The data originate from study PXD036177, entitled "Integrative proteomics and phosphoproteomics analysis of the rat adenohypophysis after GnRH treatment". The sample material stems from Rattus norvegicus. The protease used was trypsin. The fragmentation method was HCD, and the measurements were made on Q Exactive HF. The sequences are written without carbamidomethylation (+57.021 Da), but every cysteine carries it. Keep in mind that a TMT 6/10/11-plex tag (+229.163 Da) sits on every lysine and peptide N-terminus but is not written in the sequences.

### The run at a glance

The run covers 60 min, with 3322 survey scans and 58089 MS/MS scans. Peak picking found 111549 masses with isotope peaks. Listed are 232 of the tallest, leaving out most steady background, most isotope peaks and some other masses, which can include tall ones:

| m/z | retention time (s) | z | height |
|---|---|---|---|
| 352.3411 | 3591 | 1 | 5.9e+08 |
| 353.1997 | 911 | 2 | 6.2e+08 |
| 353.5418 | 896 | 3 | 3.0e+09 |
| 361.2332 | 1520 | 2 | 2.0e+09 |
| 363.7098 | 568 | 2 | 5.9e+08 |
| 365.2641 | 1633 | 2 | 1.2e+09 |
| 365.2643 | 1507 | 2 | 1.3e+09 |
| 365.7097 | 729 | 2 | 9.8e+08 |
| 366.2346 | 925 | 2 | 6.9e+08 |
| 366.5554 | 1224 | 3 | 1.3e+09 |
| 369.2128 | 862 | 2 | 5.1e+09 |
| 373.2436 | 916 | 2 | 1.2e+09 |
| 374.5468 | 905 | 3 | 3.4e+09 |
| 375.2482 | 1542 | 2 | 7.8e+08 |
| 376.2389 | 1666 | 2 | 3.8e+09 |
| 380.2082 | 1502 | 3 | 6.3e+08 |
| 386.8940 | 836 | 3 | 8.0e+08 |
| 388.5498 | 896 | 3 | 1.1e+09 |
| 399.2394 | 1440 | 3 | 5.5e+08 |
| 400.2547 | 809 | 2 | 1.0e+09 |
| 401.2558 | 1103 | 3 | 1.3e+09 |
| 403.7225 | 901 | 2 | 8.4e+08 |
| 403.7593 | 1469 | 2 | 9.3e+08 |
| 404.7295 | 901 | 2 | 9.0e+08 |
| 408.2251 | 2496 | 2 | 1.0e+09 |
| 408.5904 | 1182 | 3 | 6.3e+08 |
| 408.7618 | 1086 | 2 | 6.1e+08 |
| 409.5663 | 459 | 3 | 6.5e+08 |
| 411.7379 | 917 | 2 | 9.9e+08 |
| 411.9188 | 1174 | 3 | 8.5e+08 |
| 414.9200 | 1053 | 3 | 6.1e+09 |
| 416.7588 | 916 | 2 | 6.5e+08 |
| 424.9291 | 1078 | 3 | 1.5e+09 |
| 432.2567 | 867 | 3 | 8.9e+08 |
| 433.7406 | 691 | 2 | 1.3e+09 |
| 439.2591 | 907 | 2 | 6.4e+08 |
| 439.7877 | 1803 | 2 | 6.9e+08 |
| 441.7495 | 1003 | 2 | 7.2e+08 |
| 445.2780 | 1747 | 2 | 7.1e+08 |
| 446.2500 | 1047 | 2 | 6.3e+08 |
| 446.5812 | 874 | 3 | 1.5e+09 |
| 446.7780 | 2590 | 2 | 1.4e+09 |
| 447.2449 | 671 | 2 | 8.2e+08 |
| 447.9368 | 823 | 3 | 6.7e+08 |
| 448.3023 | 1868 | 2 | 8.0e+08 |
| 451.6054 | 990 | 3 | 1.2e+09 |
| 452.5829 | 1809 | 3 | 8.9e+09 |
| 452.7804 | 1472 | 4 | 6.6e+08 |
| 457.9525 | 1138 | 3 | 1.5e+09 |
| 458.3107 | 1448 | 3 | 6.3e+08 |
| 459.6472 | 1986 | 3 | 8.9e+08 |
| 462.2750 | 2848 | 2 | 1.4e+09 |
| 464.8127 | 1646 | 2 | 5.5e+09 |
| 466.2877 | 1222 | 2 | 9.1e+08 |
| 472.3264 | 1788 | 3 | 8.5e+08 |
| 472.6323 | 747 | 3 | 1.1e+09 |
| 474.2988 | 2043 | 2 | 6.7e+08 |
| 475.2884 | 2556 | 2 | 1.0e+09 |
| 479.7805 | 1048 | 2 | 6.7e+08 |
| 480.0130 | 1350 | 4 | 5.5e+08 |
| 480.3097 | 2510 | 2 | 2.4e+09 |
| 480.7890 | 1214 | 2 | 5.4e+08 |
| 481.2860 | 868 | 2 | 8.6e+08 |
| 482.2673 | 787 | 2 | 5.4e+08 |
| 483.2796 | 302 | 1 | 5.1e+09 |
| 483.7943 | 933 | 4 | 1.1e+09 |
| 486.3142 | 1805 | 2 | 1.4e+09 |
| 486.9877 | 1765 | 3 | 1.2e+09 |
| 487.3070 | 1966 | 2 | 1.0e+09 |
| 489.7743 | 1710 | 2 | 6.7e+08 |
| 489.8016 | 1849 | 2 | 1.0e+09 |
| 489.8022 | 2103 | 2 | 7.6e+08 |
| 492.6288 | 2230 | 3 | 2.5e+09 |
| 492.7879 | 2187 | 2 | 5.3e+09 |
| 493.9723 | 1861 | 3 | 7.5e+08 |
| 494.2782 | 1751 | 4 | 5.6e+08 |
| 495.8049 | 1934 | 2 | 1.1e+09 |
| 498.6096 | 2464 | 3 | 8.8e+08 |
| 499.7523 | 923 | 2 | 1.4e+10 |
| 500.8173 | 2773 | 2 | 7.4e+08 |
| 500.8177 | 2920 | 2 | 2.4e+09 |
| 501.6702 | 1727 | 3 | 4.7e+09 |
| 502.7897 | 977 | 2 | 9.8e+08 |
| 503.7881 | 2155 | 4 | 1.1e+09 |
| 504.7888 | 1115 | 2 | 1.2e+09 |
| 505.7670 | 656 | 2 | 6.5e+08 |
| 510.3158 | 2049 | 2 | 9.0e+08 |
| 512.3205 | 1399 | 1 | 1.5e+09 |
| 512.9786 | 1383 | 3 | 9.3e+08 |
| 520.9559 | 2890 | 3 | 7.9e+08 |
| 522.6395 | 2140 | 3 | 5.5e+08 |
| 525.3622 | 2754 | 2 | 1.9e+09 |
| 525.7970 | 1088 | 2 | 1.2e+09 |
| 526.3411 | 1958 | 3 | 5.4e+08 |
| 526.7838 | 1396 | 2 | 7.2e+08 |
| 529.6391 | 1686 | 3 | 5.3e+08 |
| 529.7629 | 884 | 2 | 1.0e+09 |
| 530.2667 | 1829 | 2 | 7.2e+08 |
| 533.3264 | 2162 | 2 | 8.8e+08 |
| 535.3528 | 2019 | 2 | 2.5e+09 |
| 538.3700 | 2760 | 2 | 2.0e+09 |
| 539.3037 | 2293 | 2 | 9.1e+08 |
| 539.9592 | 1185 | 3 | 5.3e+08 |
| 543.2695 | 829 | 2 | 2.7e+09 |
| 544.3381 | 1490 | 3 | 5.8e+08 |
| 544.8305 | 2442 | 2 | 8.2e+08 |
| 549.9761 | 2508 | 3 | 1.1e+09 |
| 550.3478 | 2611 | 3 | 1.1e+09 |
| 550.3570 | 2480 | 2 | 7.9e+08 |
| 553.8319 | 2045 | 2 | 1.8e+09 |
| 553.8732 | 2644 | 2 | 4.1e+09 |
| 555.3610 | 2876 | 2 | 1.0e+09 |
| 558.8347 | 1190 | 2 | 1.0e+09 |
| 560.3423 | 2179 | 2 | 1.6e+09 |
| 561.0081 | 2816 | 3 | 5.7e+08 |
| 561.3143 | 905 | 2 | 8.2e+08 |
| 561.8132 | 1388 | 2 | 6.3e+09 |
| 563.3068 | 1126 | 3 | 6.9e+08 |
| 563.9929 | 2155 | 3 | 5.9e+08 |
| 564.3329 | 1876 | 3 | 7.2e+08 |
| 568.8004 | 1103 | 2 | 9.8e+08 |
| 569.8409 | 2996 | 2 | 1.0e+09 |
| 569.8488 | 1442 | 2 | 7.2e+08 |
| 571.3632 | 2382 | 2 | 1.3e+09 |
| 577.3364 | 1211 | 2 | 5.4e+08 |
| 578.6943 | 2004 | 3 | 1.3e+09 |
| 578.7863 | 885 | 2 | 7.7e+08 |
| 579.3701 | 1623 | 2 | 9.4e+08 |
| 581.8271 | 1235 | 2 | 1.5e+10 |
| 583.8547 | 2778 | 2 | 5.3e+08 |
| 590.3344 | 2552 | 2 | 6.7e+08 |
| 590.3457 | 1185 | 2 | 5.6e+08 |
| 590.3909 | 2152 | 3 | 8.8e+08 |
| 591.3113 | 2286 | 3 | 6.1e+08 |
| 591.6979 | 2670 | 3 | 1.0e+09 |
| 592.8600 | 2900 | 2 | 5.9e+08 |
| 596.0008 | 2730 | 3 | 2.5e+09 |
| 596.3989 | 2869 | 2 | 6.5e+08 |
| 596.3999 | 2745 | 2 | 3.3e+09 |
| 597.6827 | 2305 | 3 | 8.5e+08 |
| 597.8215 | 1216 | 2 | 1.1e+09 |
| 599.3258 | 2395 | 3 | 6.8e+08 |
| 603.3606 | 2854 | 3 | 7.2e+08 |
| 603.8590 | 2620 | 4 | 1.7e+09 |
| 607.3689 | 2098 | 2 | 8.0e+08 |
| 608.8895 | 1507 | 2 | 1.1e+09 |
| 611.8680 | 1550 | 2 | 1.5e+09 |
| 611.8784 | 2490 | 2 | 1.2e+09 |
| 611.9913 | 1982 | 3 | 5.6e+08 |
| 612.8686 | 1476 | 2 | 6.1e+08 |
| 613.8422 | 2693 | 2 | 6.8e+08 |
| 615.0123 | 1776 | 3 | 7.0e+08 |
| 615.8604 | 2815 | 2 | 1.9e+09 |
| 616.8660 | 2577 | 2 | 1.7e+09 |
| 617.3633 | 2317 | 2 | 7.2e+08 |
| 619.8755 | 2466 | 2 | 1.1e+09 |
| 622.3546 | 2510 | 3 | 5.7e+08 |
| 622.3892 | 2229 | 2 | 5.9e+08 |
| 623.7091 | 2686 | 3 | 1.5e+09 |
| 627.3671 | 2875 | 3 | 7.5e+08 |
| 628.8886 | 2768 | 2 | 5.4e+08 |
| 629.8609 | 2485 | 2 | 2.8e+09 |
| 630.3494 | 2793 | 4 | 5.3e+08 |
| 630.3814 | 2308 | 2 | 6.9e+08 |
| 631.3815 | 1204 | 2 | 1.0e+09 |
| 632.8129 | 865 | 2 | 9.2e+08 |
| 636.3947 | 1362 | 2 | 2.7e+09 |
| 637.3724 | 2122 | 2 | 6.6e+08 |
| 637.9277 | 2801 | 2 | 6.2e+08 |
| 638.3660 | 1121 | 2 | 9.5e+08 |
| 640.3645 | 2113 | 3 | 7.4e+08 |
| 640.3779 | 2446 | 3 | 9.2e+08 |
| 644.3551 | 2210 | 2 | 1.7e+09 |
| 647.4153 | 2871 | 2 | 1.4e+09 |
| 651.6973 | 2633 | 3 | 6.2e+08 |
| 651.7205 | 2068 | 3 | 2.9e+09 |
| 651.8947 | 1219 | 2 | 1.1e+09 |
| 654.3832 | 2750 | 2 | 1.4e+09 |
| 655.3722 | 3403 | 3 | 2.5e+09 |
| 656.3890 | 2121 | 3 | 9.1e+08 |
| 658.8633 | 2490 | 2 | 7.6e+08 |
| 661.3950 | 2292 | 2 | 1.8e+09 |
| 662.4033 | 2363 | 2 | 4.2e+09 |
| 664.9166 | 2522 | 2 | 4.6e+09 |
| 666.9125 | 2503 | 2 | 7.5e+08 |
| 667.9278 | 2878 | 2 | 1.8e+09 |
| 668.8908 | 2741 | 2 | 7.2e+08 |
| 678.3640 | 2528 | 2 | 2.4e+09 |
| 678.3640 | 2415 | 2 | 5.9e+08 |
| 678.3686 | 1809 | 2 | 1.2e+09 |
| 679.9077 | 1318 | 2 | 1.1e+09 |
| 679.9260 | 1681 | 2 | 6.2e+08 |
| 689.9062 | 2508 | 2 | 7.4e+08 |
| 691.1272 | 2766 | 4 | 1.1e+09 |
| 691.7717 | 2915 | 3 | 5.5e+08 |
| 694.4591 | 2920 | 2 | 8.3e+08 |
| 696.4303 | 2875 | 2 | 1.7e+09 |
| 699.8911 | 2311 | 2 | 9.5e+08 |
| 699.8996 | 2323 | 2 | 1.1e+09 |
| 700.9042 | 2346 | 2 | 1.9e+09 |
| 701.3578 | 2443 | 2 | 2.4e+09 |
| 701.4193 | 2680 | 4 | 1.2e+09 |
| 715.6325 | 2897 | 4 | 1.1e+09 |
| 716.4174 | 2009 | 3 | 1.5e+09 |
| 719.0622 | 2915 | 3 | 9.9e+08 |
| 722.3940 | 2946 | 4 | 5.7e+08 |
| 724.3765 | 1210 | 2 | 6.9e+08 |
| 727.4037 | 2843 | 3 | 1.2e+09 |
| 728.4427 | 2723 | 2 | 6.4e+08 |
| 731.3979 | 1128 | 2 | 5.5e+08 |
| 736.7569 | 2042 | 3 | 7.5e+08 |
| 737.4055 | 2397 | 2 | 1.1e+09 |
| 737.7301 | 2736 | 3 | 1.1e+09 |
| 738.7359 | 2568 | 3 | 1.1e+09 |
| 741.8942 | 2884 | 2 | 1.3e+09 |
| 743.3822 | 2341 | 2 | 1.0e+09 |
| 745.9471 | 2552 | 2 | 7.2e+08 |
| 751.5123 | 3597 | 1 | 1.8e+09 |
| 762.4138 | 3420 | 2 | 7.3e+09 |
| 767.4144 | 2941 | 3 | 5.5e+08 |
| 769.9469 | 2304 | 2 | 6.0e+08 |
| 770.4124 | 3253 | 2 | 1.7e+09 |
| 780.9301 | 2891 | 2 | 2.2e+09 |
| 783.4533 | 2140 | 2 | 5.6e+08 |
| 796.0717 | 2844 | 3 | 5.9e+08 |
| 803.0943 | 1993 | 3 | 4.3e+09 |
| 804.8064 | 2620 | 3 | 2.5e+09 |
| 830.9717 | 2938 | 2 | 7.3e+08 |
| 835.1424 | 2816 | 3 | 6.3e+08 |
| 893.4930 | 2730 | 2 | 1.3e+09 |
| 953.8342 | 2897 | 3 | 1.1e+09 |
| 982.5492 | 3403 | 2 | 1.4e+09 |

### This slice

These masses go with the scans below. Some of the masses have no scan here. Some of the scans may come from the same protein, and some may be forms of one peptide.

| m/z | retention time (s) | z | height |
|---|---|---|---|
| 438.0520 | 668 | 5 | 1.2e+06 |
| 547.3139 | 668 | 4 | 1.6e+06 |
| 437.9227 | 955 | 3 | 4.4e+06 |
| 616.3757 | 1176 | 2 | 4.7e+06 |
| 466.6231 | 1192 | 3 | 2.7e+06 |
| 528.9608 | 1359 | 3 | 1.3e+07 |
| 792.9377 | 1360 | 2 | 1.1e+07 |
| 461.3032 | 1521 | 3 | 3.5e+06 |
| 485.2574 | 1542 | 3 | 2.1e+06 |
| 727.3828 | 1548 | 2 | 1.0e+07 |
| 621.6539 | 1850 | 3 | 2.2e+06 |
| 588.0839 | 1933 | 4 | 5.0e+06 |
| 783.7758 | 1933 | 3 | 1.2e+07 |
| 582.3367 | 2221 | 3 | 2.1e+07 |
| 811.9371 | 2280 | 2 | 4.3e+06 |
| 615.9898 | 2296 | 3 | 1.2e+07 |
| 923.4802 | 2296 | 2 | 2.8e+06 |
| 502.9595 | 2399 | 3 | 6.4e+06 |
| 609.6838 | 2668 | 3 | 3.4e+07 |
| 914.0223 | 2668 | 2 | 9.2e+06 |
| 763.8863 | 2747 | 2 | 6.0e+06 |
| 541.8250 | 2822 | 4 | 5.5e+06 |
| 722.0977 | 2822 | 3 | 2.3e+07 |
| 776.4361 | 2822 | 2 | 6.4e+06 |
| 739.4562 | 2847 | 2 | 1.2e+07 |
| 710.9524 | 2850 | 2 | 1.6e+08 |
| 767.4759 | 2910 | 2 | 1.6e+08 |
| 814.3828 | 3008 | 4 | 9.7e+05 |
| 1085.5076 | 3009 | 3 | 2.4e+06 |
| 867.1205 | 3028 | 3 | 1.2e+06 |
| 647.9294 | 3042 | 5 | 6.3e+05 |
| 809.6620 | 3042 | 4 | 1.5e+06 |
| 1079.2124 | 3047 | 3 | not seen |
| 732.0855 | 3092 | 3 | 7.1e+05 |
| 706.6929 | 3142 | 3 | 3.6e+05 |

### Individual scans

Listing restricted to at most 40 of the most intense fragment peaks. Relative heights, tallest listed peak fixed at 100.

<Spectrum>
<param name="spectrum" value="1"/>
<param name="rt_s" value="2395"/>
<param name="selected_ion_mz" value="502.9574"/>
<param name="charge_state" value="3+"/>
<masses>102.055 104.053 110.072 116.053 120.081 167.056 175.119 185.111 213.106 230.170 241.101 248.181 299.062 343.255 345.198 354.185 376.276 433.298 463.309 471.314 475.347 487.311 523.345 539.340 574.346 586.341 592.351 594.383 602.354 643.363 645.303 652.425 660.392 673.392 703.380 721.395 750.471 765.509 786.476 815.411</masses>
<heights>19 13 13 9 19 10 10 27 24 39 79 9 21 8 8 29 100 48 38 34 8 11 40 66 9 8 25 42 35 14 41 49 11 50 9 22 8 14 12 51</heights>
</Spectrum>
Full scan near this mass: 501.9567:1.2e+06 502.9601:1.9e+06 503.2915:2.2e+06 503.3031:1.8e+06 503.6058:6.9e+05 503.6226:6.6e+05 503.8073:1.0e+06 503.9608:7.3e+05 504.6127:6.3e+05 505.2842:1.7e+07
Proposed peptides: {"LQMAIEESK": "99%"}
Source protein: Epsin-1 (Epn1, O88339)
Peaks accounted for:
- 102.06: imm(E)
- 104.05: imm(M)
- 230.17: cleaved tag
- 343.26: b1
- 376.28: y1
- 463.31: y2
- 471.31: b2
- 574.35: y3-18
- 592.35: y3
- 602.35: b3
- 673.39: b4
- 703.38: y4-18
- 721.40: y4
- 786.48: b5

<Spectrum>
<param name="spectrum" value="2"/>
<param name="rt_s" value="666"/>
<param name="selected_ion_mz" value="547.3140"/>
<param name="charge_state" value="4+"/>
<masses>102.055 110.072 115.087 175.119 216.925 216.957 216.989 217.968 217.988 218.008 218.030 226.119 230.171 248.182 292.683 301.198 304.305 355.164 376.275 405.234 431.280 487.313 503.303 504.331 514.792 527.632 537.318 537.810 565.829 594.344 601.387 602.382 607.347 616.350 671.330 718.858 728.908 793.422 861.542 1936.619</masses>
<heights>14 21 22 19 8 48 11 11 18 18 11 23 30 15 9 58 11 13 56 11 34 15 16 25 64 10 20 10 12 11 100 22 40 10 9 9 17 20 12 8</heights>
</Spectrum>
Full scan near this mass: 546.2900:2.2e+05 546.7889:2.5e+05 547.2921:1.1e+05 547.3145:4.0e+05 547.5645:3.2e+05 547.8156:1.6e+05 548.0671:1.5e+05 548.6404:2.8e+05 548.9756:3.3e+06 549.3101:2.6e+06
Proposed peptides: {"KHHPN(deam)GTPQEPQK": "95%"}
Source protein: von Willebrand factor A domain-containing protein 5A (Vwa5al1, D4A1U8)
Peaks accounted for:
- 102.06: imm(E)
- 110.07: imm(H)
- 226.12: int(PQ)
- 230.17: cleaved tag
- 292.68: y3-17(2+)
- 301.20: y3(2+)
- 355.16: int(PQE)
- 376.28: y1
- 431.28: b3(2+)
- 487.31: y2-17
- 504.33: y2
- 537.32: b5(2+)
- 565.83: b6(2+)
- 601.39: y3
- 607.35: b7-18(2+)
- 616.35: b7(2+)
- 728.91: b9(2+)
- 793.42: b10(2+)
- 861.54: b3

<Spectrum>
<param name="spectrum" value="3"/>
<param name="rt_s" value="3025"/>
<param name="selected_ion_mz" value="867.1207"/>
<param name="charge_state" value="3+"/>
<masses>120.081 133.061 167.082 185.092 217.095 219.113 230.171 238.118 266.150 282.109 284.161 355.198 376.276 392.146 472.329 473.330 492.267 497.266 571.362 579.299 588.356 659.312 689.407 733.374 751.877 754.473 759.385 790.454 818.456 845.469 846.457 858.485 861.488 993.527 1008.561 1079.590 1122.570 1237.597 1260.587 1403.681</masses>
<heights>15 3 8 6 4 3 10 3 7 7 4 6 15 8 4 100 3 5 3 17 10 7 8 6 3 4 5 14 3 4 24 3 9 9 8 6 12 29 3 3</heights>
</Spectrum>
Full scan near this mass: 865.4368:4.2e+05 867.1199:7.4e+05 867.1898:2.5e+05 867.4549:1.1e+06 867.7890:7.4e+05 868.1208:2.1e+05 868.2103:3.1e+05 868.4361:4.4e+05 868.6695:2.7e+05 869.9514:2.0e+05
Proposed peptides: {"DFSPGLFEDPSVAFATTDPK": "99%"}
Source protein: Retinoic acid induced 1 (Rai1, A0A0G2K4G0)
Peaks accounted for:
- 120.08: imm(F)
- 167.08: int(SP-18)
- 185.09: int(SP)
- 219.11: int(AF)
- 230.17: cleaved tag
- 266.15: int(PSV-18)
- 284.16: int(PSV)
- 355.20: int(SPGL)
- 376.28: y1
- 392.15: int(FED)
- 473.33: y2
- 492.27: b2
- 579.30: b3
- 588.36: y3
- 689.41: y4
- 733.37: b5
- 790.45: y5
- 846.46: b6
- 861.49: y6
- 993.53: b7
- 1008.56: y7
- 1079.59: y8
- 1122.57: b8
- 1237.60: b9
- 1403.68: b11-18

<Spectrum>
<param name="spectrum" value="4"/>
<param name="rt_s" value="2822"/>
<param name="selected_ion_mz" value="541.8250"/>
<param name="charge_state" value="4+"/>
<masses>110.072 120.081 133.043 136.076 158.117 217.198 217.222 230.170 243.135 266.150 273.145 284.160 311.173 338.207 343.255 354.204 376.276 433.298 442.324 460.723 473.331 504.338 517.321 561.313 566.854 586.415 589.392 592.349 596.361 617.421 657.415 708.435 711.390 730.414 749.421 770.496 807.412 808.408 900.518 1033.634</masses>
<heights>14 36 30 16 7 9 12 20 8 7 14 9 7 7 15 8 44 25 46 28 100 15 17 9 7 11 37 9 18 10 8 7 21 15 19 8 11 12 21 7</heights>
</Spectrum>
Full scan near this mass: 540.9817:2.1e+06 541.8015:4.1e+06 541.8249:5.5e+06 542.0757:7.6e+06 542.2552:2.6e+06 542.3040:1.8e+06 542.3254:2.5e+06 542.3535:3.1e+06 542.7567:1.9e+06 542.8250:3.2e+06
Proposed peptides: {"IVFCPSVVPVNHLPK": "99%"}
Source protein: von Willebrand factor A domain-containing protein 5A (Vwa5al1, D4A1U8)
Peaks accounted for:
- 110.07: imm(H)
- 120.08: imm(F)
- 133.04: imm(C(cam))
- 230.17: cleaved tag
- 266.15: int(PSV-18)
- 284.16: int(PSV)
- 311.17: int(PVN)
- 343.26: b1
- 376.28: y1
- 442.32: b2
- 473.33: y2
- 517.32: y7(2+)
- 561.31: int(PVNHL)
- 566.85: y8(2+)
- 586.42: y3
- 589.39: b3
- 708.44: y11(2+)
- 749.42: b4
- 1033.63: y7

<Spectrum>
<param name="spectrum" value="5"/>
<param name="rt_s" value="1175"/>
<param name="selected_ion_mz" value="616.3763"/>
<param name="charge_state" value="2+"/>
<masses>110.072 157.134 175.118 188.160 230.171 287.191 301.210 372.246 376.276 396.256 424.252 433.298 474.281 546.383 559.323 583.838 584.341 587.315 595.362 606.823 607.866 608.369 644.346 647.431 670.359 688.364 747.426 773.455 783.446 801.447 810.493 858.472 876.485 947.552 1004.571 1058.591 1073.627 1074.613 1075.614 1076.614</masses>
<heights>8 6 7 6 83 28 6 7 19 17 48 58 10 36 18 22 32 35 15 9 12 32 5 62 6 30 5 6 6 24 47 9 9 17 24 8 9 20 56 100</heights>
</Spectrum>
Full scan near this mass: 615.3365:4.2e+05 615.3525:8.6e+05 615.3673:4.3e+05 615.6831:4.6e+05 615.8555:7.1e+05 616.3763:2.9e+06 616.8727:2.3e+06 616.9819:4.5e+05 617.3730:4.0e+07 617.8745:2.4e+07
Proposed peptides: {"AALQENK": "90%"}
Source protein: Leucine-rich PPR motif-containing protein, mitochondrial (Lrpprc, Q5SGE0)
Peaks accounted for:
- 230.17: cleaved tag
- 301.21: b1
- 372.25: b2
- 376.28: y1
- 607.87: p-17(2+)
- 747.43: y4
Further peaks fit a co-eluting peptide: GHYTIGK [z=2] - b2 424.25, y2 433.30, y3 546.38, b3 587.32, y4 647.43, b4 688.36, b5 801.45, y5 810.49, b6 858.47, y6 947.55

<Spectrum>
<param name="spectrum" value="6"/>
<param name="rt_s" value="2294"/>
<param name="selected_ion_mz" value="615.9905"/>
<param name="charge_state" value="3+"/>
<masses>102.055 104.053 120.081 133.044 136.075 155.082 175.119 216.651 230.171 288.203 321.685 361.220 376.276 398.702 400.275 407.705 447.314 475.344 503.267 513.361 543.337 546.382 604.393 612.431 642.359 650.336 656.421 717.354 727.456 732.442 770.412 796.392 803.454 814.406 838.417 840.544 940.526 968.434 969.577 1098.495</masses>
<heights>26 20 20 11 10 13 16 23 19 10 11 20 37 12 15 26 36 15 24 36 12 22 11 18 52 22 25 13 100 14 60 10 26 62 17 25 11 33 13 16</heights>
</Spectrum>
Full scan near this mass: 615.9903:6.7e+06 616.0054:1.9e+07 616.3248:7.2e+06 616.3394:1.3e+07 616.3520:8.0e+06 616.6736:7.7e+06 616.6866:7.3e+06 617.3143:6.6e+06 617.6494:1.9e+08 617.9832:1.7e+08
Proposed peptides: {"YSQETMEMAVAK": "90%"}
Source protein: von Willebrand factor A domain-containing protein 5A (Vwa5al1, D4A1U8)
Peaks accounted for:
- 102.06: imm(E)
- 104.05: imm(M)
- 136.08: imm(Y)
- 230.17: cleaved tag
- 376.28: y1
- 447.31: y2
- 546.38: y3
- 838.42: b5
- 1098.50: b7

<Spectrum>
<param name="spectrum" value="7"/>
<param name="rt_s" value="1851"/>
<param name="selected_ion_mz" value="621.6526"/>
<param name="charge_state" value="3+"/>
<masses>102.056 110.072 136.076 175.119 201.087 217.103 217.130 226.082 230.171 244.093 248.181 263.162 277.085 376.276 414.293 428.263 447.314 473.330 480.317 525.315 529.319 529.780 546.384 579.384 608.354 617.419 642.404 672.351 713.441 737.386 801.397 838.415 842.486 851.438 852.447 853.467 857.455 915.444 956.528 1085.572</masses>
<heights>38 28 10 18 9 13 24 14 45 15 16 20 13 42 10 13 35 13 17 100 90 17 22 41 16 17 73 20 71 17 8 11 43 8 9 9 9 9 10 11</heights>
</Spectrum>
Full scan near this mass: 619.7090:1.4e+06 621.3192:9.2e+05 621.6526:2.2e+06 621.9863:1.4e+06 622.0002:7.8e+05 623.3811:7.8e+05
Proposed peptides: {"YSQETM(ox)EMAVAK selected as M+1": "35%", "YSQETMEM(ox)AVAK selected as M+1": "30%"}
Source protein: von Willebrand factor A domain-containing protein 5A (Vwa5al1, D4A1U8), if the peptide is right
Peaks accounted for, taking the likeliest candidate:
- 102.06: imm(E)
- 136.08: imm(Y)
- 230.17: cleaved tag
- 376.28: y1
- 447.31: y2
- 546.38: y3
- 617.42: y4
- 838.42: b5

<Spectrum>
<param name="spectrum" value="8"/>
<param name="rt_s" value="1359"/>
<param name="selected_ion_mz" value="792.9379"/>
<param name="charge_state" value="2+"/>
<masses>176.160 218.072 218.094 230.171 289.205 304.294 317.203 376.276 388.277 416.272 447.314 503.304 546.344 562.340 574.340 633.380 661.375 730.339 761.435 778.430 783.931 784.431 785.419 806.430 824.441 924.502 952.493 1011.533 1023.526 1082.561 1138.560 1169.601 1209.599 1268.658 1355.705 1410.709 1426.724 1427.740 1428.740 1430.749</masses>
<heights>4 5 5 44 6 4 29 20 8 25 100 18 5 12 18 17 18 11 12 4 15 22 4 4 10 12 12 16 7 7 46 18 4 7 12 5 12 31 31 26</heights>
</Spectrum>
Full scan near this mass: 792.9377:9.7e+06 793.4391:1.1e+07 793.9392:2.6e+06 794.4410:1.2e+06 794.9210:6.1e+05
Proposed peptides: {"SVSASYQADAK": "99%"}
Source protein: Delta(14)-sterol reductase LBR (Lbr, O08984)
Peaks accounted for:
- 230.17: cleaved tag
- 289.21: a1
- 317.20: b1
- 376.28: y1
- 388.28: a2
- 416.27: b2
- 447.31: y2
- 503.30: b3
- 546.34: a4
- 562.34: y3
- 574.34: b4
- 633.38: y4
- 661.38: b5
- 761.44: y5
- 783.93: p-18(2+)
- 784.43: p-17(2+)
- 806.43: b6-18
- 824.44: b6
- 924.50: y6
- 952.49: b7
- 1011.53: y7
- 1023.53: b8
- 1082.56: y8
- 1138.56: b9
- 1169.60: y9
- 1209.60: b10
- 1268.66: y10

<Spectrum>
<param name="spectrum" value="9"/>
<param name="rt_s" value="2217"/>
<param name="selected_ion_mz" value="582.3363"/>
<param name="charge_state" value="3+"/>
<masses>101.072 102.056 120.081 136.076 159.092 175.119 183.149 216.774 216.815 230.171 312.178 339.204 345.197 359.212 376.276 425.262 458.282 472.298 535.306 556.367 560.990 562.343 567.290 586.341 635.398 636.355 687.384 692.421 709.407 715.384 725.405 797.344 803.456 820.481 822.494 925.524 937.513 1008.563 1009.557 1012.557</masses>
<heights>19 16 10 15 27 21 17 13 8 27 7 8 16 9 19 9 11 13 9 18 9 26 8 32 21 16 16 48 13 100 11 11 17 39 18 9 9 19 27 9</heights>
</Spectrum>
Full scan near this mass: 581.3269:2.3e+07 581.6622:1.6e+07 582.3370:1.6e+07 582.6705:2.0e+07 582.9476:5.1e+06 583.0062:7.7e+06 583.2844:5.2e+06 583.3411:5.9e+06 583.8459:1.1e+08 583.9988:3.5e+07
Proposed peptides: {"ELNEPIQGPLLHR": "99%"}
Source protein: von Willebrand factor A domain-containing protein 5A (Vwa5al1, D4A1U8)
Peaks accounted for:
- 101.07: imm(Q)
- 102.06: imm(E)
- 175.12: y1
- 230.17: cleaved tag
- 312.18: y2
- 339.20: int(PIQ)
- 359.21: b1
- 425.26: y3
- 472.30: b2
- 586.34: b3
- 635.40: y5
- 687.38: a4
- 692.42: y6
- 715.38: b4
- 803.46: y7-17
- 820.48: y7
- 925.52: b6

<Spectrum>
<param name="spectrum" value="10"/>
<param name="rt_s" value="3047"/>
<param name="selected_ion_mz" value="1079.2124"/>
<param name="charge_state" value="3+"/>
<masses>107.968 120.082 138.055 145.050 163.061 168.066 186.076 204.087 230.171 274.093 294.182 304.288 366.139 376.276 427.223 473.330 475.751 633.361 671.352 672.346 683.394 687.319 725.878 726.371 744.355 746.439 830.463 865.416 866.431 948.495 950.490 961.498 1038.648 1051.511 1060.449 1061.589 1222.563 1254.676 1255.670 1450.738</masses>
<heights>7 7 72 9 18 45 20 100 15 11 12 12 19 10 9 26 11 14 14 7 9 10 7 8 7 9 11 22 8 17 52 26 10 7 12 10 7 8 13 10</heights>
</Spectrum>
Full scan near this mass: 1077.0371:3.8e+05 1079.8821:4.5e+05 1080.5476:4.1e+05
Proposed peptides: {"AIHM(ox)ALNCCGIAGGVEQFISDICPK": "90%"}
Source protein: CD9 antigen (Cd9, P40241)
Peaks accounted for:
- 120.08: imm(F)
- 230.17: cleaved tag
- 376.28: y1
- 473.33: y2
- 633.36: y3
- 687.32: b10(2+)
- 746.44: y4
- 948.50: y6
- 1061.59: y7

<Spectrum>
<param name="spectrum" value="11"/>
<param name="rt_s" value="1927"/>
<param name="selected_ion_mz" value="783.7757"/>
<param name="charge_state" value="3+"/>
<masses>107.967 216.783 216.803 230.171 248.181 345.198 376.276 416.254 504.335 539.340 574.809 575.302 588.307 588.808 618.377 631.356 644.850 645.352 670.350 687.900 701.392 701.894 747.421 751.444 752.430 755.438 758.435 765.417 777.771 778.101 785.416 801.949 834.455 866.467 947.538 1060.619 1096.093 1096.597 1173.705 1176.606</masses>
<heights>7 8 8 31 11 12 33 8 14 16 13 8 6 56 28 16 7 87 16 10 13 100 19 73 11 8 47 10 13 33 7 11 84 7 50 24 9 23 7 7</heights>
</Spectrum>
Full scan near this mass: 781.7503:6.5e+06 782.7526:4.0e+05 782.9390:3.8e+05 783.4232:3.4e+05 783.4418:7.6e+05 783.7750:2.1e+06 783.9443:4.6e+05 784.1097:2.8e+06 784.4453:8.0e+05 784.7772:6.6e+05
Proposed peptides: {"DKECGQLLISENQK": "99%"}
Source protein: PHD finger protein 6 (Phf6, A6KUK6)
Peaks accounted for:
- 230.17: cleaved tag
- 345.20: b1
- 376.28: y1
- 416.25: b3(2+)
- 504.34: y2
- 588.81: b6(2+)
- 618.38: y3
- 645.35: b7(2+)
- 701.89: b8(2+)
- 747.42: y4
- 758.44: b9(2+)
- 777.77: p-18(3+)
- 778.10: p-17(3+)
- 801.95: b10(2+)
- 834.46: y5
- 866.47: b11(2+)
- 947.54: y6
- 1060.62: y7
- 1173.71: y8
- 1176.61: b6

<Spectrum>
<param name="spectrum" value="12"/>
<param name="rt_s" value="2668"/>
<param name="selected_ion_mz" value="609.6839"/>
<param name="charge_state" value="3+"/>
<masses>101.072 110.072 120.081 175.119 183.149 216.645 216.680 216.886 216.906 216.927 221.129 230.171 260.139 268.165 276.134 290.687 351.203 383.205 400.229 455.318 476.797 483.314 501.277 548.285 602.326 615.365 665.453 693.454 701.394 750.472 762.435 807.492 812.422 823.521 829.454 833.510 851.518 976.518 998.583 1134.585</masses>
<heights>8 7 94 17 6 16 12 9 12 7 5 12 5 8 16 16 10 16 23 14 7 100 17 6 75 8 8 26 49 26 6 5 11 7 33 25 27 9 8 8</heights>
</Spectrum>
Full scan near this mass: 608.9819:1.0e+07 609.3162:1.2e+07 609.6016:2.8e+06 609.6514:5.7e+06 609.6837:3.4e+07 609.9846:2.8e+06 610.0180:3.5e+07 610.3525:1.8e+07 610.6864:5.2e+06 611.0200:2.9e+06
Proposed peptides: {"GPVPLGTFQVTTPQR": "99%"}
Source protein: Delta(14)-sterol reductase LBR (Lbr, O08984)
Peaks accounted for:
- 101.07: imm(Q)
- 120.08: imm(F)
- 175.12: y1
- 230.17: cleaved tag
- 268.17: int(PLG)
- 276.13: int(FQ)
- 351.20: y6(2+)
- 383.21: y3-17
- 400.23: y3
- 455.32: a3
- 483.31: b3
- 501.28: y4
- 602.33: y5
- 665.45: a5
- 693.45: b5
- 701.39: y6
- 750.47: b6
- 812.42: y7-17
- 823.52: a7
- 829.45: y7
- 833.51: b7-18
- 851.52: b7
- 976.52: y8
- 998.58: b8
- 1134.59: y10

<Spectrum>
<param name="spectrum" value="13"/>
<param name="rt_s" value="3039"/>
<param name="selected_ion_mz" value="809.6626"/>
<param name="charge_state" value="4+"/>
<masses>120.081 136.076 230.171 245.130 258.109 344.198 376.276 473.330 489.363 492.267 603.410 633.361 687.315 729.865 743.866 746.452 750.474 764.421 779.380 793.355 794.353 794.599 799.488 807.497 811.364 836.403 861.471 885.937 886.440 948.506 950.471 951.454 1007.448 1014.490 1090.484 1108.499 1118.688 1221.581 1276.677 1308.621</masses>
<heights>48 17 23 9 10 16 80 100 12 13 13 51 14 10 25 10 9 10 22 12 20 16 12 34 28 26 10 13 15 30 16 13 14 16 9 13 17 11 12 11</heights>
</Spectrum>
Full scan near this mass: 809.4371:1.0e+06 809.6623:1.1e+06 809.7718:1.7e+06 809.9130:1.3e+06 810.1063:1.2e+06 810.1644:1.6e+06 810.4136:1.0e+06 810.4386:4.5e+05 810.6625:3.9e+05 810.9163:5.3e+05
Same neutral mass as scan 10, at another charge and at about the same time. Shared peaks include that scan's b10(2+), y1, y2, y3, y4 and y6.
Proposed peptides: {"AIHM(ox)ALNCCGIAGGVEQFISDICPK": "99%"}
Source protein: CD9 antigen (Cd9, P40241)
Peaks accounted for:
- 120.08: imm(F)
- 230.17: cleaved tag
- 258.11: int(EQ)
- 376.28: y1
- 473.33: y2
- 633.36: y3
- 687.32: b10(2+)
- 743.87: b11(2+)
- 746.45: y4
- 779.38: b12(2+)
- 836.40: b14(2+)
- 861.47: y5
- 885.94: b15(2+)
- 886.44: b15(2+) iso1
- 948.51: y6
- 950.47: b16(2+)
- 1014.49: b17(2+)

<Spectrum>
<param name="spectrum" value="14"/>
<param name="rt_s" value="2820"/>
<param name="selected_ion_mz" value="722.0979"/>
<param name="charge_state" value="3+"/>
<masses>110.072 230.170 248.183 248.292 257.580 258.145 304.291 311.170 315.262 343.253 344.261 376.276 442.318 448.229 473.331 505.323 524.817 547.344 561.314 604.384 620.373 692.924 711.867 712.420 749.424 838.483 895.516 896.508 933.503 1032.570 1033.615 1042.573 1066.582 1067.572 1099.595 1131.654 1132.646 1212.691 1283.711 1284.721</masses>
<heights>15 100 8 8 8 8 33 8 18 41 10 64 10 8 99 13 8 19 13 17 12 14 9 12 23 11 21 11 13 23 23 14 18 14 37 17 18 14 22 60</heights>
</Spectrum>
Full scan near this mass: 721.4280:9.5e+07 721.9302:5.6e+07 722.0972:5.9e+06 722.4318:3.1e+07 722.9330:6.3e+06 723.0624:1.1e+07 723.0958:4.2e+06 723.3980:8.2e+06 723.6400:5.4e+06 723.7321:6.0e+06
Same neutral mass as scan 4, in a different charge state and at about the same time. Shared peaks include scan 4's b1, b2, b4, y1, y2 and y7.
Proposed peptides: {"IVFCPSVVPVNHLPK": "99%"}
Source protein: von Willebrand factor A domain-containing protein 5A (Vwa5al1, D4A1U8)
Peaks accounted for:
- 110.07: imm(H)
- 230.17: cleaved tag
- 311.17: int(PVN)
- 315.26: a1
- 343.25: b1
- 376.28: y1
- 442.32: b2
- 448.23: int(PVNH)
- 473.33: y2
- 561.31: int(PVNHL)
- 749.42: b4
- 933.50: b6
- 1032.57: b7
- 1033.62: y7
- 1131.65: b8
Further peaks fit a co-eluting peptide: IGFGSFVEK [z=2] - b3 547.34, y3 604.38, y5 838.48, y7 1042.57, y8 1099.60

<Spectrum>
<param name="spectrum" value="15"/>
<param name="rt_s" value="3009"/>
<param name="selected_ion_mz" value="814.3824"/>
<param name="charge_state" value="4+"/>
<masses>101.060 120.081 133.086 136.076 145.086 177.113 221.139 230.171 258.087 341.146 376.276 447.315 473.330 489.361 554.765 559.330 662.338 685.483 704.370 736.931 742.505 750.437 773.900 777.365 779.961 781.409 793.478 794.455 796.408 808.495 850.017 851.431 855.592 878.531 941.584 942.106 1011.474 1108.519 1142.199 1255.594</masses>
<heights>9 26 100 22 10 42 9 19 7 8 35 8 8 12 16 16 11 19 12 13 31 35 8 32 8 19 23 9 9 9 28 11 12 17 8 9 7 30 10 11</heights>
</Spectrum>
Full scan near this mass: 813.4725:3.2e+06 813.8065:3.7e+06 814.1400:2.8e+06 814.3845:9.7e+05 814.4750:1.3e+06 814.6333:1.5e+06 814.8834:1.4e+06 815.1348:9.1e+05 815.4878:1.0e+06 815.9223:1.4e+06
Proposed peptides: {"EM(ox)GVDPDQETYINYVFPCFGSVQSAR": "90%"}
Source protein: Leucine-rich PPR motif-containing protein, mitochondrial (Lrpprc, Q5SGE0)
Peaks accounted for:
- 120.08: imm(F)
- 136.08: imm(Y)
- 230.17: cleaved tag
- 341.15: int(PDQ)
- 554.77: y10(2+)
- 662.34: b4
- 704.37: y7
- 777.37: b5
- 851.43: y8
- 1011.47: y9
- 1108.52: y10
- 1255.59: y11

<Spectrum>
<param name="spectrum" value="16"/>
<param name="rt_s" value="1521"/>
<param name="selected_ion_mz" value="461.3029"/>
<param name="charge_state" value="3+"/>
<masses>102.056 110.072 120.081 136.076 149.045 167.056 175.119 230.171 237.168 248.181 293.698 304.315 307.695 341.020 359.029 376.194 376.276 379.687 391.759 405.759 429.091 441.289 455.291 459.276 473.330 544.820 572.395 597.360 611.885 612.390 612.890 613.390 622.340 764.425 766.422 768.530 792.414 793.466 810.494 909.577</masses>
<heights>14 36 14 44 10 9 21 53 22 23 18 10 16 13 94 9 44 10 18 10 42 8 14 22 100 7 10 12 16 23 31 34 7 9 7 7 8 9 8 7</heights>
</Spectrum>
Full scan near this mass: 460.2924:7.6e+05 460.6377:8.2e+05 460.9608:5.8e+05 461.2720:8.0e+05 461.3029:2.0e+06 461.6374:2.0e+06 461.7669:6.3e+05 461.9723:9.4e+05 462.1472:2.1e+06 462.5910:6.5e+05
Proposed peptides: {"VREPVVPK": "98%"}
Source protein: von Willebrand factor A domain-containing protein 5A (Vwa5al1, D4A1U8)
Peaks accounted for:
- 102.06: imm(E)
- 230.17: cleaved tag
- 237.17: y2(2+)
- 307.70: b3(2+)
- 376.28: y1
- 405.76: b5(2+)
- 455.29: b6(2+)
- 473.33: y2
- 572.40: y3
- 597.36: b3-17
- 768.53: y5
- 810.49: b5
- 909.58: b6

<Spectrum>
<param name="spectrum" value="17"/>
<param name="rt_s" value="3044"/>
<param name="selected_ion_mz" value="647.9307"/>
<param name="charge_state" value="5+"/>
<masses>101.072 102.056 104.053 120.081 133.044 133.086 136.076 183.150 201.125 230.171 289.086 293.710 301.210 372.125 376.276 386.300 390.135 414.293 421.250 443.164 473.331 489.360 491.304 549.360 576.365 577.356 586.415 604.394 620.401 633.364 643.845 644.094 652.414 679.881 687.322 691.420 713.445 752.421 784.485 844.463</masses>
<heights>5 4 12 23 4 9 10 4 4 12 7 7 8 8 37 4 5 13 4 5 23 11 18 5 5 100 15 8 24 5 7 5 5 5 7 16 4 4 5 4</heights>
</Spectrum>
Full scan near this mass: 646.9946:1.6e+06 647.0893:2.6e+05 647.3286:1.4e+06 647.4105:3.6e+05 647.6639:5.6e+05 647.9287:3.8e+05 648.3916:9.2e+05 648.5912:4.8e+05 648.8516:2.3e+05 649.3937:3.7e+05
The same neutral mass as scan 10, in a different charge state and at about the same time. Recurring here: scan 10's b10(2+), y1, y2 and y3.
Proposed peptides: {"AIHM(ox)ALNCCGIAGGVEQFISDICPK": "90%"}
Source protein: CD9 antigen (Cd9, P40241)
Peaks accounted for:
- 101.07: imm(Q)
- 102.06: imm(E)
- 104.05: imm(M)
- 120.08: imm(F)
- 133.04: imm(C(cam))
- 230.17: cleaved tag
- 301.21: b1
- 376.28: y1
- 386.30: a2
- 414.29: b2
- 473.33: y2
- 633.36: y3
- 687.32: b10(2+)

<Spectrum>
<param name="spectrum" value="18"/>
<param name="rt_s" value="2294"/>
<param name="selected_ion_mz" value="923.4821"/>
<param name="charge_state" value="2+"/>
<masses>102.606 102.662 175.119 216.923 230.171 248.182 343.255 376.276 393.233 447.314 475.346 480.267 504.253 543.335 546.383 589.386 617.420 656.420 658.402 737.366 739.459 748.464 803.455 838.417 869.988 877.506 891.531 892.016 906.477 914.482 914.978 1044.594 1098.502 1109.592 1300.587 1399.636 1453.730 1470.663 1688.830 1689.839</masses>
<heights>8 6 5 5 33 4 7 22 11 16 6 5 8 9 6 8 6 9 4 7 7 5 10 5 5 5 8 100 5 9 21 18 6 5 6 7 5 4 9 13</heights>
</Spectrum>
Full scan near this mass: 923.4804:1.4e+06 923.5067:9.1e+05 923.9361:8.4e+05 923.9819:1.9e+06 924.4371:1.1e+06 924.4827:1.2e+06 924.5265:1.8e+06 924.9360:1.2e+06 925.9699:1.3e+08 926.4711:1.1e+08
Same neutral mass as scan 6, in a different charge state and at about the same time. Recurring here: that scan's b5, b7, y1, y2 and y3.
Proposed peptides: {"YSQETMEMAVAK": "99%"}
Source protein: von Willebrand factor A domain-containing protein 5A (Vwa5al1, D4A1U8)
Peaks accounted for:
- 230.17: cleaved tag
- 376.28: y1
- 393.23: b1
- 447.31: y2
- 480.27: b2
- 546.38: y3
- 617.42: y4
- 737.37: b4
- 748.46: y5
- 838.42: b5
- 877.51: y6
- 914.48: p-18(2+)
- 914.98: p-17(2+)
- 1098.50: b7
- 1109.59: y8
- 1300.59: b9
- 1399.64: b10
- 1453.73: y11
Further peaks fit a co-eluting peptide: IAELM(ox)PGASGAEVK [z=2] - y2 475.35, b3 543.34, b4 656.42, b5 803.46, y9 1044.59

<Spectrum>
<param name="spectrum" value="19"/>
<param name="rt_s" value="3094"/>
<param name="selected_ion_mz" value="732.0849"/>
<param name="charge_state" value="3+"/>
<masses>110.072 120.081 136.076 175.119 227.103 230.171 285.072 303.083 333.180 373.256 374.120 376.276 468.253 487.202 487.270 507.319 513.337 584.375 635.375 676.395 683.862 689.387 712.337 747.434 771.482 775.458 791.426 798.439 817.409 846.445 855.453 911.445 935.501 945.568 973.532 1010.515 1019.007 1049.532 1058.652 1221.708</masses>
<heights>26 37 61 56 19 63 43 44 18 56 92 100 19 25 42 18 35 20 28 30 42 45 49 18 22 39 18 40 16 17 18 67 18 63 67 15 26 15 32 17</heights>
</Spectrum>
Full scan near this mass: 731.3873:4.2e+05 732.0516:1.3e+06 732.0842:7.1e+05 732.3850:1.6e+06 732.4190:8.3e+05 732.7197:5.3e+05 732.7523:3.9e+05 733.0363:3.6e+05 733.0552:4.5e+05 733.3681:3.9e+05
Proposed peptides: {"GLFEVLGLYPEYAHK": "99%"}
Source protein: Voltage-gated delayed rectifier potassium channel KCNH8 (Kcnh8, Q9QWS8)
Peaks accounted for:
- 110.07: imm(H)
- 120.08: imm(F)
- 136.08: imm(Y)
- 230.17: cleaved tag
- 376.28: y1
- 487.27: y6(2+)
- 513.34: y2
- 584.38: y3
- 676.40: b4
- 747.43: y4
- 775.46: b5
- 945.57: b7
- 973.53: y6
- 1058.65: b8
- 1221.71: b9

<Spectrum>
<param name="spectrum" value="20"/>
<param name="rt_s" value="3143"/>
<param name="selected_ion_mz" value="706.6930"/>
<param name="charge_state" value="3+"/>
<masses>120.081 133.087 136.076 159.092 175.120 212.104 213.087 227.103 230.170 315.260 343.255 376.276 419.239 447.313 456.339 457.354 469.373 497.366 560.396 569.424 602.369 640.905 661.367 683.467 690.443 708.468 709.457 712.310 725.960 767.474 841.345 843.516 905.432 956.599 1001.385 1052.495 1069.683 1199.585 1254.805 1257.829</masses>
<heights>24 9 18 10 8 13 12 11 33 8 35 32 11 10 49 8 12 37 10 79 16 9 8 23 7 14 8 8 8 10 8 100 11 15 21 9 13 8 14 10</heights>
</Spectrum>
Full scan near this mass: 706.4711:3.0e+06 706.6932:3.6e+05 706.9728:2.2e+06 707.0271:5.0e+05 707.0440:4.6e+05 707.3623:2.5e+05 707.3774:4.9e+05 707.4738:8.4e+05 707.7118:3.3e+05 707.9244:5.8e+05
Proposed peptides: {"INLIYGTICEFCTER": "85%"}
Source protein: MOB kinase activator 3B (Mob3b, D3ZCN1)
Peaks accounted for:
- 120.08: imm(F)
- 136.08: imm(Y)
- 175.12: y1
- 230.17: cleaved tag
- 315.26: a1
- 343.26: b1
- 683.47: b4
- 712.31: y5
- 1001.39: y7

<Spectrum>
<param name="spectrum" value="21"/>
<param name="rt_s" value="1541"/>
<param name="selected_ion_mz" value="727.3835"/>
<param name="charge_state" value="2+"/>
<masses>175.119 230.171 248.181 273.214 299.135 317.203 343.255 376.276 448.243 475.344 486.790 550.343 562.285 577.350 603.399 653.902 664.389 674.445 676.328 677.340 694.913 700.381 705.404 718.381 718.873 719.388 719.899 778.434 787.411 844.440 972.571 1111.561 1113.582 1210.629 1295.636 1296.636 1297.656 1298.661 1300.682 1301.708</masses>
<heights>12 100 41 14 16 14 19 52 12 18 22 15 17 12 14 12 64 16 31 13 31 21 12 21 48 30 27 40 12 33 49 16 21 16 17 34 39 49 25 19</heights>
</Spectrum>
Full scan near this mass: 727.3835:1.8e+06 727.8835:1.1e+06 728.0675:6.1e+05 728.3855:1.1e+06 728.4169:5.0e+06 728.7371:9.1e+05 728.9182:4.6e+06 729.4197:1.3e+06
Proposed peptides: {"SMNNPMSSK": "99%"}
Source protein: von Willebrand factor A domain-containing protein 5A (Vwa5al1, D4A1U8)
Peaks accounted for:
- 230.17: cleaved tag
- 317.20: b1
- 376.28: y1
- 448.24: b2
- 550.34: y3
- 562.29: b3
- 676.33: b4
- 718.38: p-18(2+)
- 718.87: p-17(2+)
- 778.43: y5

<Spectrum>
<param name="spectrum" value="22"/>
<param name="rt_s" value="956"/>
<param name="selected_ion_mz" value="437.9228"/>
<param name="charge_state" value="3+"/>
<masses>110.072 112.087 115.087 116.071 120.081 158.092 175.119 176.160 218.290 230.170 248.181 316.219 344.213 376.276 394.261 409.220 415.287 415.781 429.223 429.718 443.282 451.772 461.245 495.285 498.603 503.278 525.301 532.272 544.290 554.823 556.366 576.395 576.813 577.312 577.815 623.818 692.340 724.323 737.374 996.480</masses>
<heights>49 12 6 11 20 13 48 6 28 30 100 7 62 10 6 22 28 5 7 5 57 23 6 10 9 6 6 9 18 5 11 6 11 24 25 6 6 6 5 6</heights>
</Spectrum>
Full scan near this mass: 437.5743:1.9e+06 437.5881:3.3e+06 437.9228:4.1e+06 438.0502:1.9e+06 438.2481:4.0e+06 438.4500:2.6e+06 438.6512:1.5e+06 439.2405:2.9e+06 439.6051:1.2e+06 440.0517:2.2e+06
Proposed peptides: {"KAEDSFR selected as M+1": "98%"}
Source protein: Xaa-Arg dipeptidase (Pm20d2, D4AAB5)
Peaks accounted for:
- 112.09: imm(R-17)
- 120.08: imm(F)
- 158.09: y1-17
- 175.12: y1
- 230.17: cleaved tag
- 394.26: b3(2+)
- 409.22: y3
- 451.77: b4(2+)
- 495.29: b5(2+)
- 724.32: y6

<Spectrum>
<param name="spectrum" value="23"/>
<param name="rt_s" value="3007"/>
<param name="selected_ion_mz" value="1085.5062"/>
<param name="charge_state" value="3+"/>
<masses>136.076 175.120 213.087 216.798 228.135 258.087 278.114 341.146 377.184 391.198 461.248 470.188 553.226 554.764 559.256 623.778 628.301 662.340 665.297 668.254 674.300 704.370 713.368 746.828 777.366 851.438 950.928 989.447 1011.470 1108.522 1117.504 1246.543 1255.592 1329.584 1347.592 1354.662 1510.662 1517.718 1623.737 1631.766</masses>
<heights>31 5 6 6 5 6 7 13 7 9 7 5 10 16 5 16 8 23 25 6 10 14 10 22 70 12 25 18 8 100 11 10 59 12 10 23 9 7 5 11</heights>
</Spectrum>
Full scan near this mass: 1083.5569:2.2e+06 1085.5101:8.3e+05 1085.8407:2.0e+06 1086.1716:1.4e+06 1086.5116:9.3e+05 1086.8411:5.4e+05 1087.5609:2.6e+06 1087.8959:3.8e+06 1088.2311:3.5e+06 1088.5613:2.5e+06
The same neutral mass as scan 15, in a different charge state and at about the same time. The peaks in common include that scan's b4, b5, y7, y8, y9, y10, y10(2+) and y11.
Proposed peptides: {"EM(ox)GVDPDQETYINYVFPCFGSVQSAR": "99%"}
Source protein: Leucine-rich PPR motif-containing protein, mitochondrial (Lrpprc, Q5SGE0)
Peaks accounted for:
- 136.08: imm(Y)
- 175.12: y1
- 213.09: int(DP)
- 228.14: int(IN)
- 278.11: int(NY)
- 341.15: int(PDQ)
- 377.18: int(NYV)
- 391.20: int(YIN)
- 461.25: y4
- 470.19: int(PDQE)
- 554.76: y10(2+)
- 628.30: y11(2+)
- 662.34: b4
- 704.37: y7
- 713.37: b5-64
- 777.37: b5
- 851.44: y8
- 989.45: b7
- 1011.47: y9
- 1108.52: y10
- 1117.50: b8
- 1246.54: b9
- 1255.59: y11
- 1329.58: b10-18
- 1347.59: b10
- 1354.66: y12
- 1510.66: b11
- 1517.72: y13
- 1623.74: b12
- 1631.77: y14

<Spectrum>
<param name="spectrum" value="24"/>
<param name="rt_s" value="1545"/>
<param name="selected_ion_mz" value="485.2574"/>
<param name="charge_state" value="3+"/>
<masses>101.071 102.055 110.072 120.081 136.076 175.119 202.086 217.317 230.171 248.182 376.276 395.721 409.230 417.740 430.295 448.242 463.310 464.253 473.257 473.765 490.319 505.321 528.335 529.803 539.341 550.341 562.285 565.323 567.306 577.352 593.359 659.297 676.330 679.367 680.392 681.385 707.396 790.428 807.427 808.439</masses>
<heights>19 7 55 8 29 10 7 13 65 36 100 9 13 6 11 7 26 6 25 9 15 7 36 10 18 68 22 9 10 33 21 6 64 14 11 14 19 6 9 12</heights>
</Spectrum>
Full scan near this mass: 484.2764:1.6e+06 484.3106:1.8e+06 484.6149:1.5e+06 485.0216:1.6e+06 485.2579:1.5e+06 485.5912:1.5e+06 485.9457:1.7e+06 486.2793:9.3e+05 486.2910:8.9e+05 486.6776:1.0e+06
The same neutral mass as scan 21, in a different charge state and at about the same time. Shared peaks include scan 21's b2, b3, b4, y1 and y3.
Proposed peptides: {"SMNNPMSSK": "99%"}
Source protein: von Willebrand factor A domain-containing protein 5A (Vwa5al1, D4A1U8)
Peaks accounted for:
- 230.17: cleaved tag
- 376.28: y1
- 448.24: b2
- 463.31: y2
- 550.34: y3
- 562.29: b3
- 659.30: b4-17
- 676.33: b4
- 681.39: y4

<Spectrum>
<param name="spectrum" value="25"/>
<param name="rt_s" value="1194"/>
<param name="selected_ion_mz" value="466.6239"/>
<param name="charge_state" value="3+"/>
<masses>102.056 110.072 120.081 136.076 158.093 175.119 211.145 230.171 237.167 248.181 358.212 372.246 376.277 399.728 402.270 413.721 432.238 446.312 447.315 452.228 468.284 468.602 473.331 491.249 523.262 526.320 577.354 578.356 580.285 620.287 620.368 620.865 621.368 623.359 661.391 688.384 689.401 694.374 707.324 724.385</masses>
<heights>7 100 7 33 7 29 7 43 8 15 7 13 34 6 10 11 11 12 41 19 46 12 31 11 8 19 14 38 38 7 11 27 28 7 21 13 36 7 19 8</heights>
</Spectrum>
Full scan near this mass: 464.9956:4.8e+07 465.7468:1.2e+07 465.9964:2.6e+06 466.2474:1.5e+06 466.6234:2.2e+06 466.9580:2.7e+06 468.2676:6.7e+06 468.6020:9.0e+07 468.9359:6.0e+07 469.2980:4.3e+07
Proposed peptides: unidentified
Some peaks fit a peptide that may have been co-isolated: TCESLGAGGYR [z=3] - y1 175.12, y4 452.23, b2 491.25, y5 523.26, y6 580.29, b3 620.29, b4 707.32

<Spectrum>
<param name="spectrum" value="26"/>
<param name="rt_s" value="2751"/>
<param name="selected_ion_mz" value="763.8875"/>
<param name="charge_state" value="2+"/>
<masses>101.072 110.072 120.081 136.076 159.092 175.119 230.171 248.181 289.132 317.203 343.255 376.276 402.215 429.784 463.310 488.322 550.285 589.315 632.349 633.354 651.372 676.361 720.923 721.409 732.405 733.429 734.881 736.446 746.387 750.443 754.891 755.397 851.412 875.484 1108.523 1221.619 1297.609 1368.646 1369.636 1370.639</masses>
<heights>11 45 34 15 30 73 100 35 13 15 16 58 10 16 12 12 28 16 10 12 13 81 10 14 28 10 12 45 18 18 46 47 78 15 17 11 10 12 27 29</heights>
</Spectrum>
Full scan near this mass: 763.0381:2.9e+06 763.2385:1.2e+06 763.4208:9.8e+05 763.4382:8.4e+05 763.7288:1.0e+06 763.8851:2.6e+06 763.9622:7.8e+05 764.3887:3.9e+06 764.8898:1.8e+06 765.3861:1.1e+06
Proposed peptides: {"SGSQFDWALMR": "99%"}
Source protein: Leucine-rich PPR motif-containing protein, mitochondrial (Lrpprc, Q5SGE0)
Peaks accounted for:
- 101.07: imm(Q)
- 120.08: imm(F)
- 159.09: imm(W)
- 175.12: y1
- 230.17: cleaved tag
- 289.13: y2-17
- 317.20: b1
- 402.22: y3-17
- 589.32: b4
- 676.36: y5
- 851.41: b6
- 1108.52: b8
- 1221.62: b9

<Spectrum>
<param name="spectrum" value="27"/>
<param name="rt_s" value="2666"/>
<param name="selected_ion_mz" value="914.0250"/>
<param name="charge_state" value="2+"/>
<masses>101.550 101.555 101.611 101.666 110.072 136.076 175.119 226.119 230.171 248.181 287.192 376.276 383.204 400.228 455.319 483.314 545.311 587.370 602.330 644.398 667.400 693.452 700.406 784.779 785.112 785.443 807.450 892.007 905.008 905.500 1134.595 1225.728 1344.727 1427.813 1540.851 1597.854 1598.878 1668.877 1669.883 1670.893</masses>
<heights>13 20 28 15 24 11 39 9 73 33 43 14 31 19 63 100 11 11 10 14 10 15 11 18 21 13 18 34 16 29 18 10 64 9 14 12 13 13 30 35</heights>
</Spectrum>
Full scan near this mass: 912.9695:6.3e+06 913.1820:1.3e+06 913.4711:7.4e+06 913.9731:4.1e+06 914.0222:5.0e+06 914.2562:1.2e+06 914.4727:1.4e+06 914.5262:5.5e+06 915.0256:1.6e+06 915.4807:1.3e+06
Same neutral mass as scan 12, in a different charge state and at about the same time. The peaks in common include scan 12's b3, b5, y1, y3, y5 and y10.
Proposed peptides: {"GPVPLGTFQVTTPQR": "90%"}
Source protein: Delta(14)-sterol reductase LBR (Lbr, O08984)
Peaks accounted for:
- 175.12: y1
- 226.12: int(PQ)
- 230.17: cleaved tag
- 287.19: b1
- 383.20: y3-17
- 400.23: y3
- 455.32: a3
- 483.31: b3
- 602.33: y5
- 693.45: b5
- 905.01: p-18(2+)
- 905.50: p-17(2+)
- 1134.60: y10
- 1225.73: b10
- 1344.73: y12
- 1427.81: b12
- 1540.85: y14

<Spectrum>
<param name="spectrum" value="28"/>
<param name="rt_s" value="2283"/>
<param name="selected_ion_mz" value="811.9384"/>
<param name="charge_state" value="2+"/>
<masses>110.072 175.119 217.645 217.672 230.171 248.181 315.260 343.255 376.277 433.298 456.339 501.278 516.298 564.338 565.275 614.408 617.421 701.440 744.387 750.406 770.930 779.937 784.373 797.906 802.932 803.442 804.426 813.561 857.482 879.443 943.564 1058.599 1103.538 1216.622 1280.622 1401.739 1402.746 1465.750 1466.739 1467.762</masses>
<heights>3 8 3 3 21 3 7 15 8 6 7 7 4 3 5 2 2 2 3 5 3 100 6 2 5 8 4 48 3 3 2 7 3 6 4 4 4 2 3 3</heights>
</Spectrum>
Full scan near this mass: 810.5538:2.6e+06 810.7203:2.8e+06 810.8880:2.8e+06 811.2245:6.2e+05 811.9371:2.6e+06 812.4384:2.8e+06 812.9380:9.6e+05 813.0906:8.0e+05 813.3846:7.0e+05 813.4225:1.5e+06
Proposed peptides: {"ILGTSLEDM(ox)TAAR": "99%"}
Source protein: von Willebrand factor A domain-containing protein 5A (Vwa5al1, D4A1U8)
Peaks accounted for:
- 175.12: y1
- 230.17: cleaved tag
- 315.26: a1
- 343.26: b1
- 456.34: b2
- 501.28: y5-64
- 565.28: y5
- 614.41: b4
- 701.44: b5
- 779.94: p-64(2+)
- 802.93: p-18(2+)
- 943.56: b7
- 1058.60: b8
- 1103.54: y11-64
- 1216.62: y12-64
- 1280.62: y12

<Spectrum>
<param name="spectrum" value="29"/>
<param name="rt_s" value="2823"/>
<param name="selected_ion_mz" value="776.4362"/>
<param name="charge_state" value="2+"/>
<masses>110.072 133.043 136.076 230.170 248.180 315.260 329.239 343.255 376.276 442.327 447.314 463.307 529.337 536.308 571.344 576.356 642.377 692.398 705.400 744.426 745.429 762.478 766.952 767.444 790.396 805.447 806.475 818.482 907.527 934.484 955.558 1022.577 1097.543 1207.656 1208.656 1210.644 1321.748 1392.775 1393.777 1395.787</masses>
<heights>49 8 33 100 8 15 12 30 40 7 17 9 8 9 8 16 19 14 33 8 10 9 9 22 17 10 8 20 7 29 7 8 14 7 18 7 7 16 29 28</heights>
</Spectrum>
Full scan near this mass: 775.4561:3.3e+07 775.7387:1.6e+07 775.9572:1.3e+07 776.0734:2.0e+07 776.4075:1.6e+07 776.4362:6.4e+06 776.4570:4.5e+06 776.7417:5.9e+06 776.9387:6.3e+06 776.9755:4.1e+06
Proposed peptides: {"SMNIDLWSK": "90%"}
Source protein: Leucine-rich PPR motif-containing protein, mitochondrial (Lrpprc, Q5SGE0)
Peaks accounted for:
- 230.17: cleaved tag
- 376.28: y1
- 463.31: y2
- 762.48: y4
- 767.44: p-18(2+)
- 790.40: b5
Further peaks fit a co-eluting peptide: QNVAYEYLCHLEEAK [z=3] - y2 447.31, b3 571.34, y3 576.36, b4 642.38, y4 705.40, y5 818.48, b6 934.48, b7 1097.54

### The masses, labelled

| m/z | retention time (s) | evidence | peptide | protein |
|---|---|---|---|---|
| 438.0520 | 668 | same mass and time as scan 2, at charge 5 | KHHPN(deam)GTPQEPQK | Vwa5al1 |
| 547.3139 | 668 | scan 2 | KHHPN(deam)GTPQEPQK | Vwa5al1 |
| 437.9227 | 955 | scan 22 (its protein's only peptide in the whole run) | KAEDSFR selected as M+1 | Pm20d2 (rests on one peptide) |
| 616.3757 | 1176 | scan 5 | AALQENK | Lrpprc |
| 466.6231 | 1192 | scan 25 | unassigned | - |
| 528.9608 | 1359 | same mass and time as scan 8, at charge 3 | SVSASYQADAK | Lbr |
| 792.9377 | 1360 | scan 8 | SVSASYQADAK | Lbr |
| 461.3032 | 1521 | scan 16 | VREPVVPK | Vwa5al1 |
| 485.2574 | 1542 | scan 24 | SMNNPMSSK | Vwa5al1 |
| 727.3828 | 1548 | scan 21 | SMNNPMSSK | Vwa5al1 |
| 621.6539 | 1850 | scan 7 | YSQETM(ox)EMAVAK selected as M+1 (only a guess) | Vwa5al1, if the peptide is right |
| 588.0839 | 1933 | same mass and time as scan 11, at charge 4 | DKECGQLLISENQK | Phf6 |
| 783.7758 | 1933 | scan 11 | DKECGQLLISENQK | Phf6 |
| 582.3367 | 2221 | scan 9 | ELNEPIQGPLLHR | Vwa5al1 |
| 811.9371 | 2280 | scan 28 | ILGTSLEDM(ox)TAAR | Vwa5al1 |
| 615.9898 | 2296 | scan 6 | YSQETMEMAVAK | Vwa5al1 |
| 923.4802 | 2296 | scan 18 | YSQETMEMAVAK | Vwa5al1 |
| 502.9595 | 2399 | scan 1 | LQMAIEESK | Epn1 |
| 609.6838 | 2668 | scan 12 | GPVPLGTFQVTTPQR | Lbr |
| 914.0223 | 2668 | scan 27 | GPVPLGTFQVTTPQR | Lbr |
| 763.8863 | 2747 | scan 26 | SGSQFDWALMR | Lrpprc |
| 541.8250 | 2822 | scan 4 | IVFCPSVVPVNHLPK | Vwa5al1 |
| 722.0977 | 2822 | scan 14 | IVFCPSVVPVNHLPK | Vwa5al1 |
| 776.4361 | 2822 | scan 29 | SMNIDLWSK | Lrpprc |
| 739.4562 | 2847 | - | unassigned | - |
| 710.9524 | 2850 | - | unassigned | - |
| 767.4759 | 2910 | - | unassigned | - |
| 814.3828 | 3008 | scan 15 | EM(ox)GVDPDQETYINYVFPCFGSVQSAR | Lrpprc |
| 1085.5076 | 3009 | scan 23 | EM(ox)GVDPDQETYINYVFPCFGSVQSAR | Lrpprc |
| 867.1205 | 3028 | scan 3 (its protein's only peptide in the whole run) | DFSPGLFEDPSVAFATTDPK | Rai1 (rests on one peptide) |
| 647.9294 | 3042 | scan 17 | AIHM(ox)ALNCCGIAGGVEQFISDICPK | Cd9 |
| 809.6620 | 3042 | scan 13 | AIHM(ox)ALNCCGIAGGVEQFISDICPK | Cd9 |
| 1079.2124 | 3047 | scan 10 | AIHM(ox)ALNCCGIAGGVEQFISDICPK | Cd9 |
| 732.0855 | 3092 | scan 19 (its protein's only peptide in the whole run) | GLFEVLGLYPEYAHK | Kcnh8 (rests on one peptide) |
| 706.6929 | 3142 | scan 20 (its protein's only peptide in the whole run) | INLIYGTICEFCTER | Mob3b (rests on one peptide) |

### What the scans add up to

- Scans 2, 4, 6, 9, 14, 16, 18, 21, 24 and 28: 7 peptides of von Willebrand factor A domain-containing protein 5A (Vwa5al1, D4A1U8). These scans cover residues 128-135, 408-416, 462-473, 711-723, 745-759, 764-776 and 832-844 of its 915 residues. Scan 7 may belong here too.
- Scans 5, 15, 23, 26 and 29: 4 peptides of Leucine-rich PPR motif-containing protein, mitochondrial (Lrpprc, Q5SGE0). These scans cover residues 78-88, 466-498 and 550-558 of its 1392 residues.
- Scans 8, 12 and 27: 2 peptides of Delta(14)-sterol reductase LBR (Lbr, O08984). These scans cover residues 99-109 and 195-209 of its 620 residues.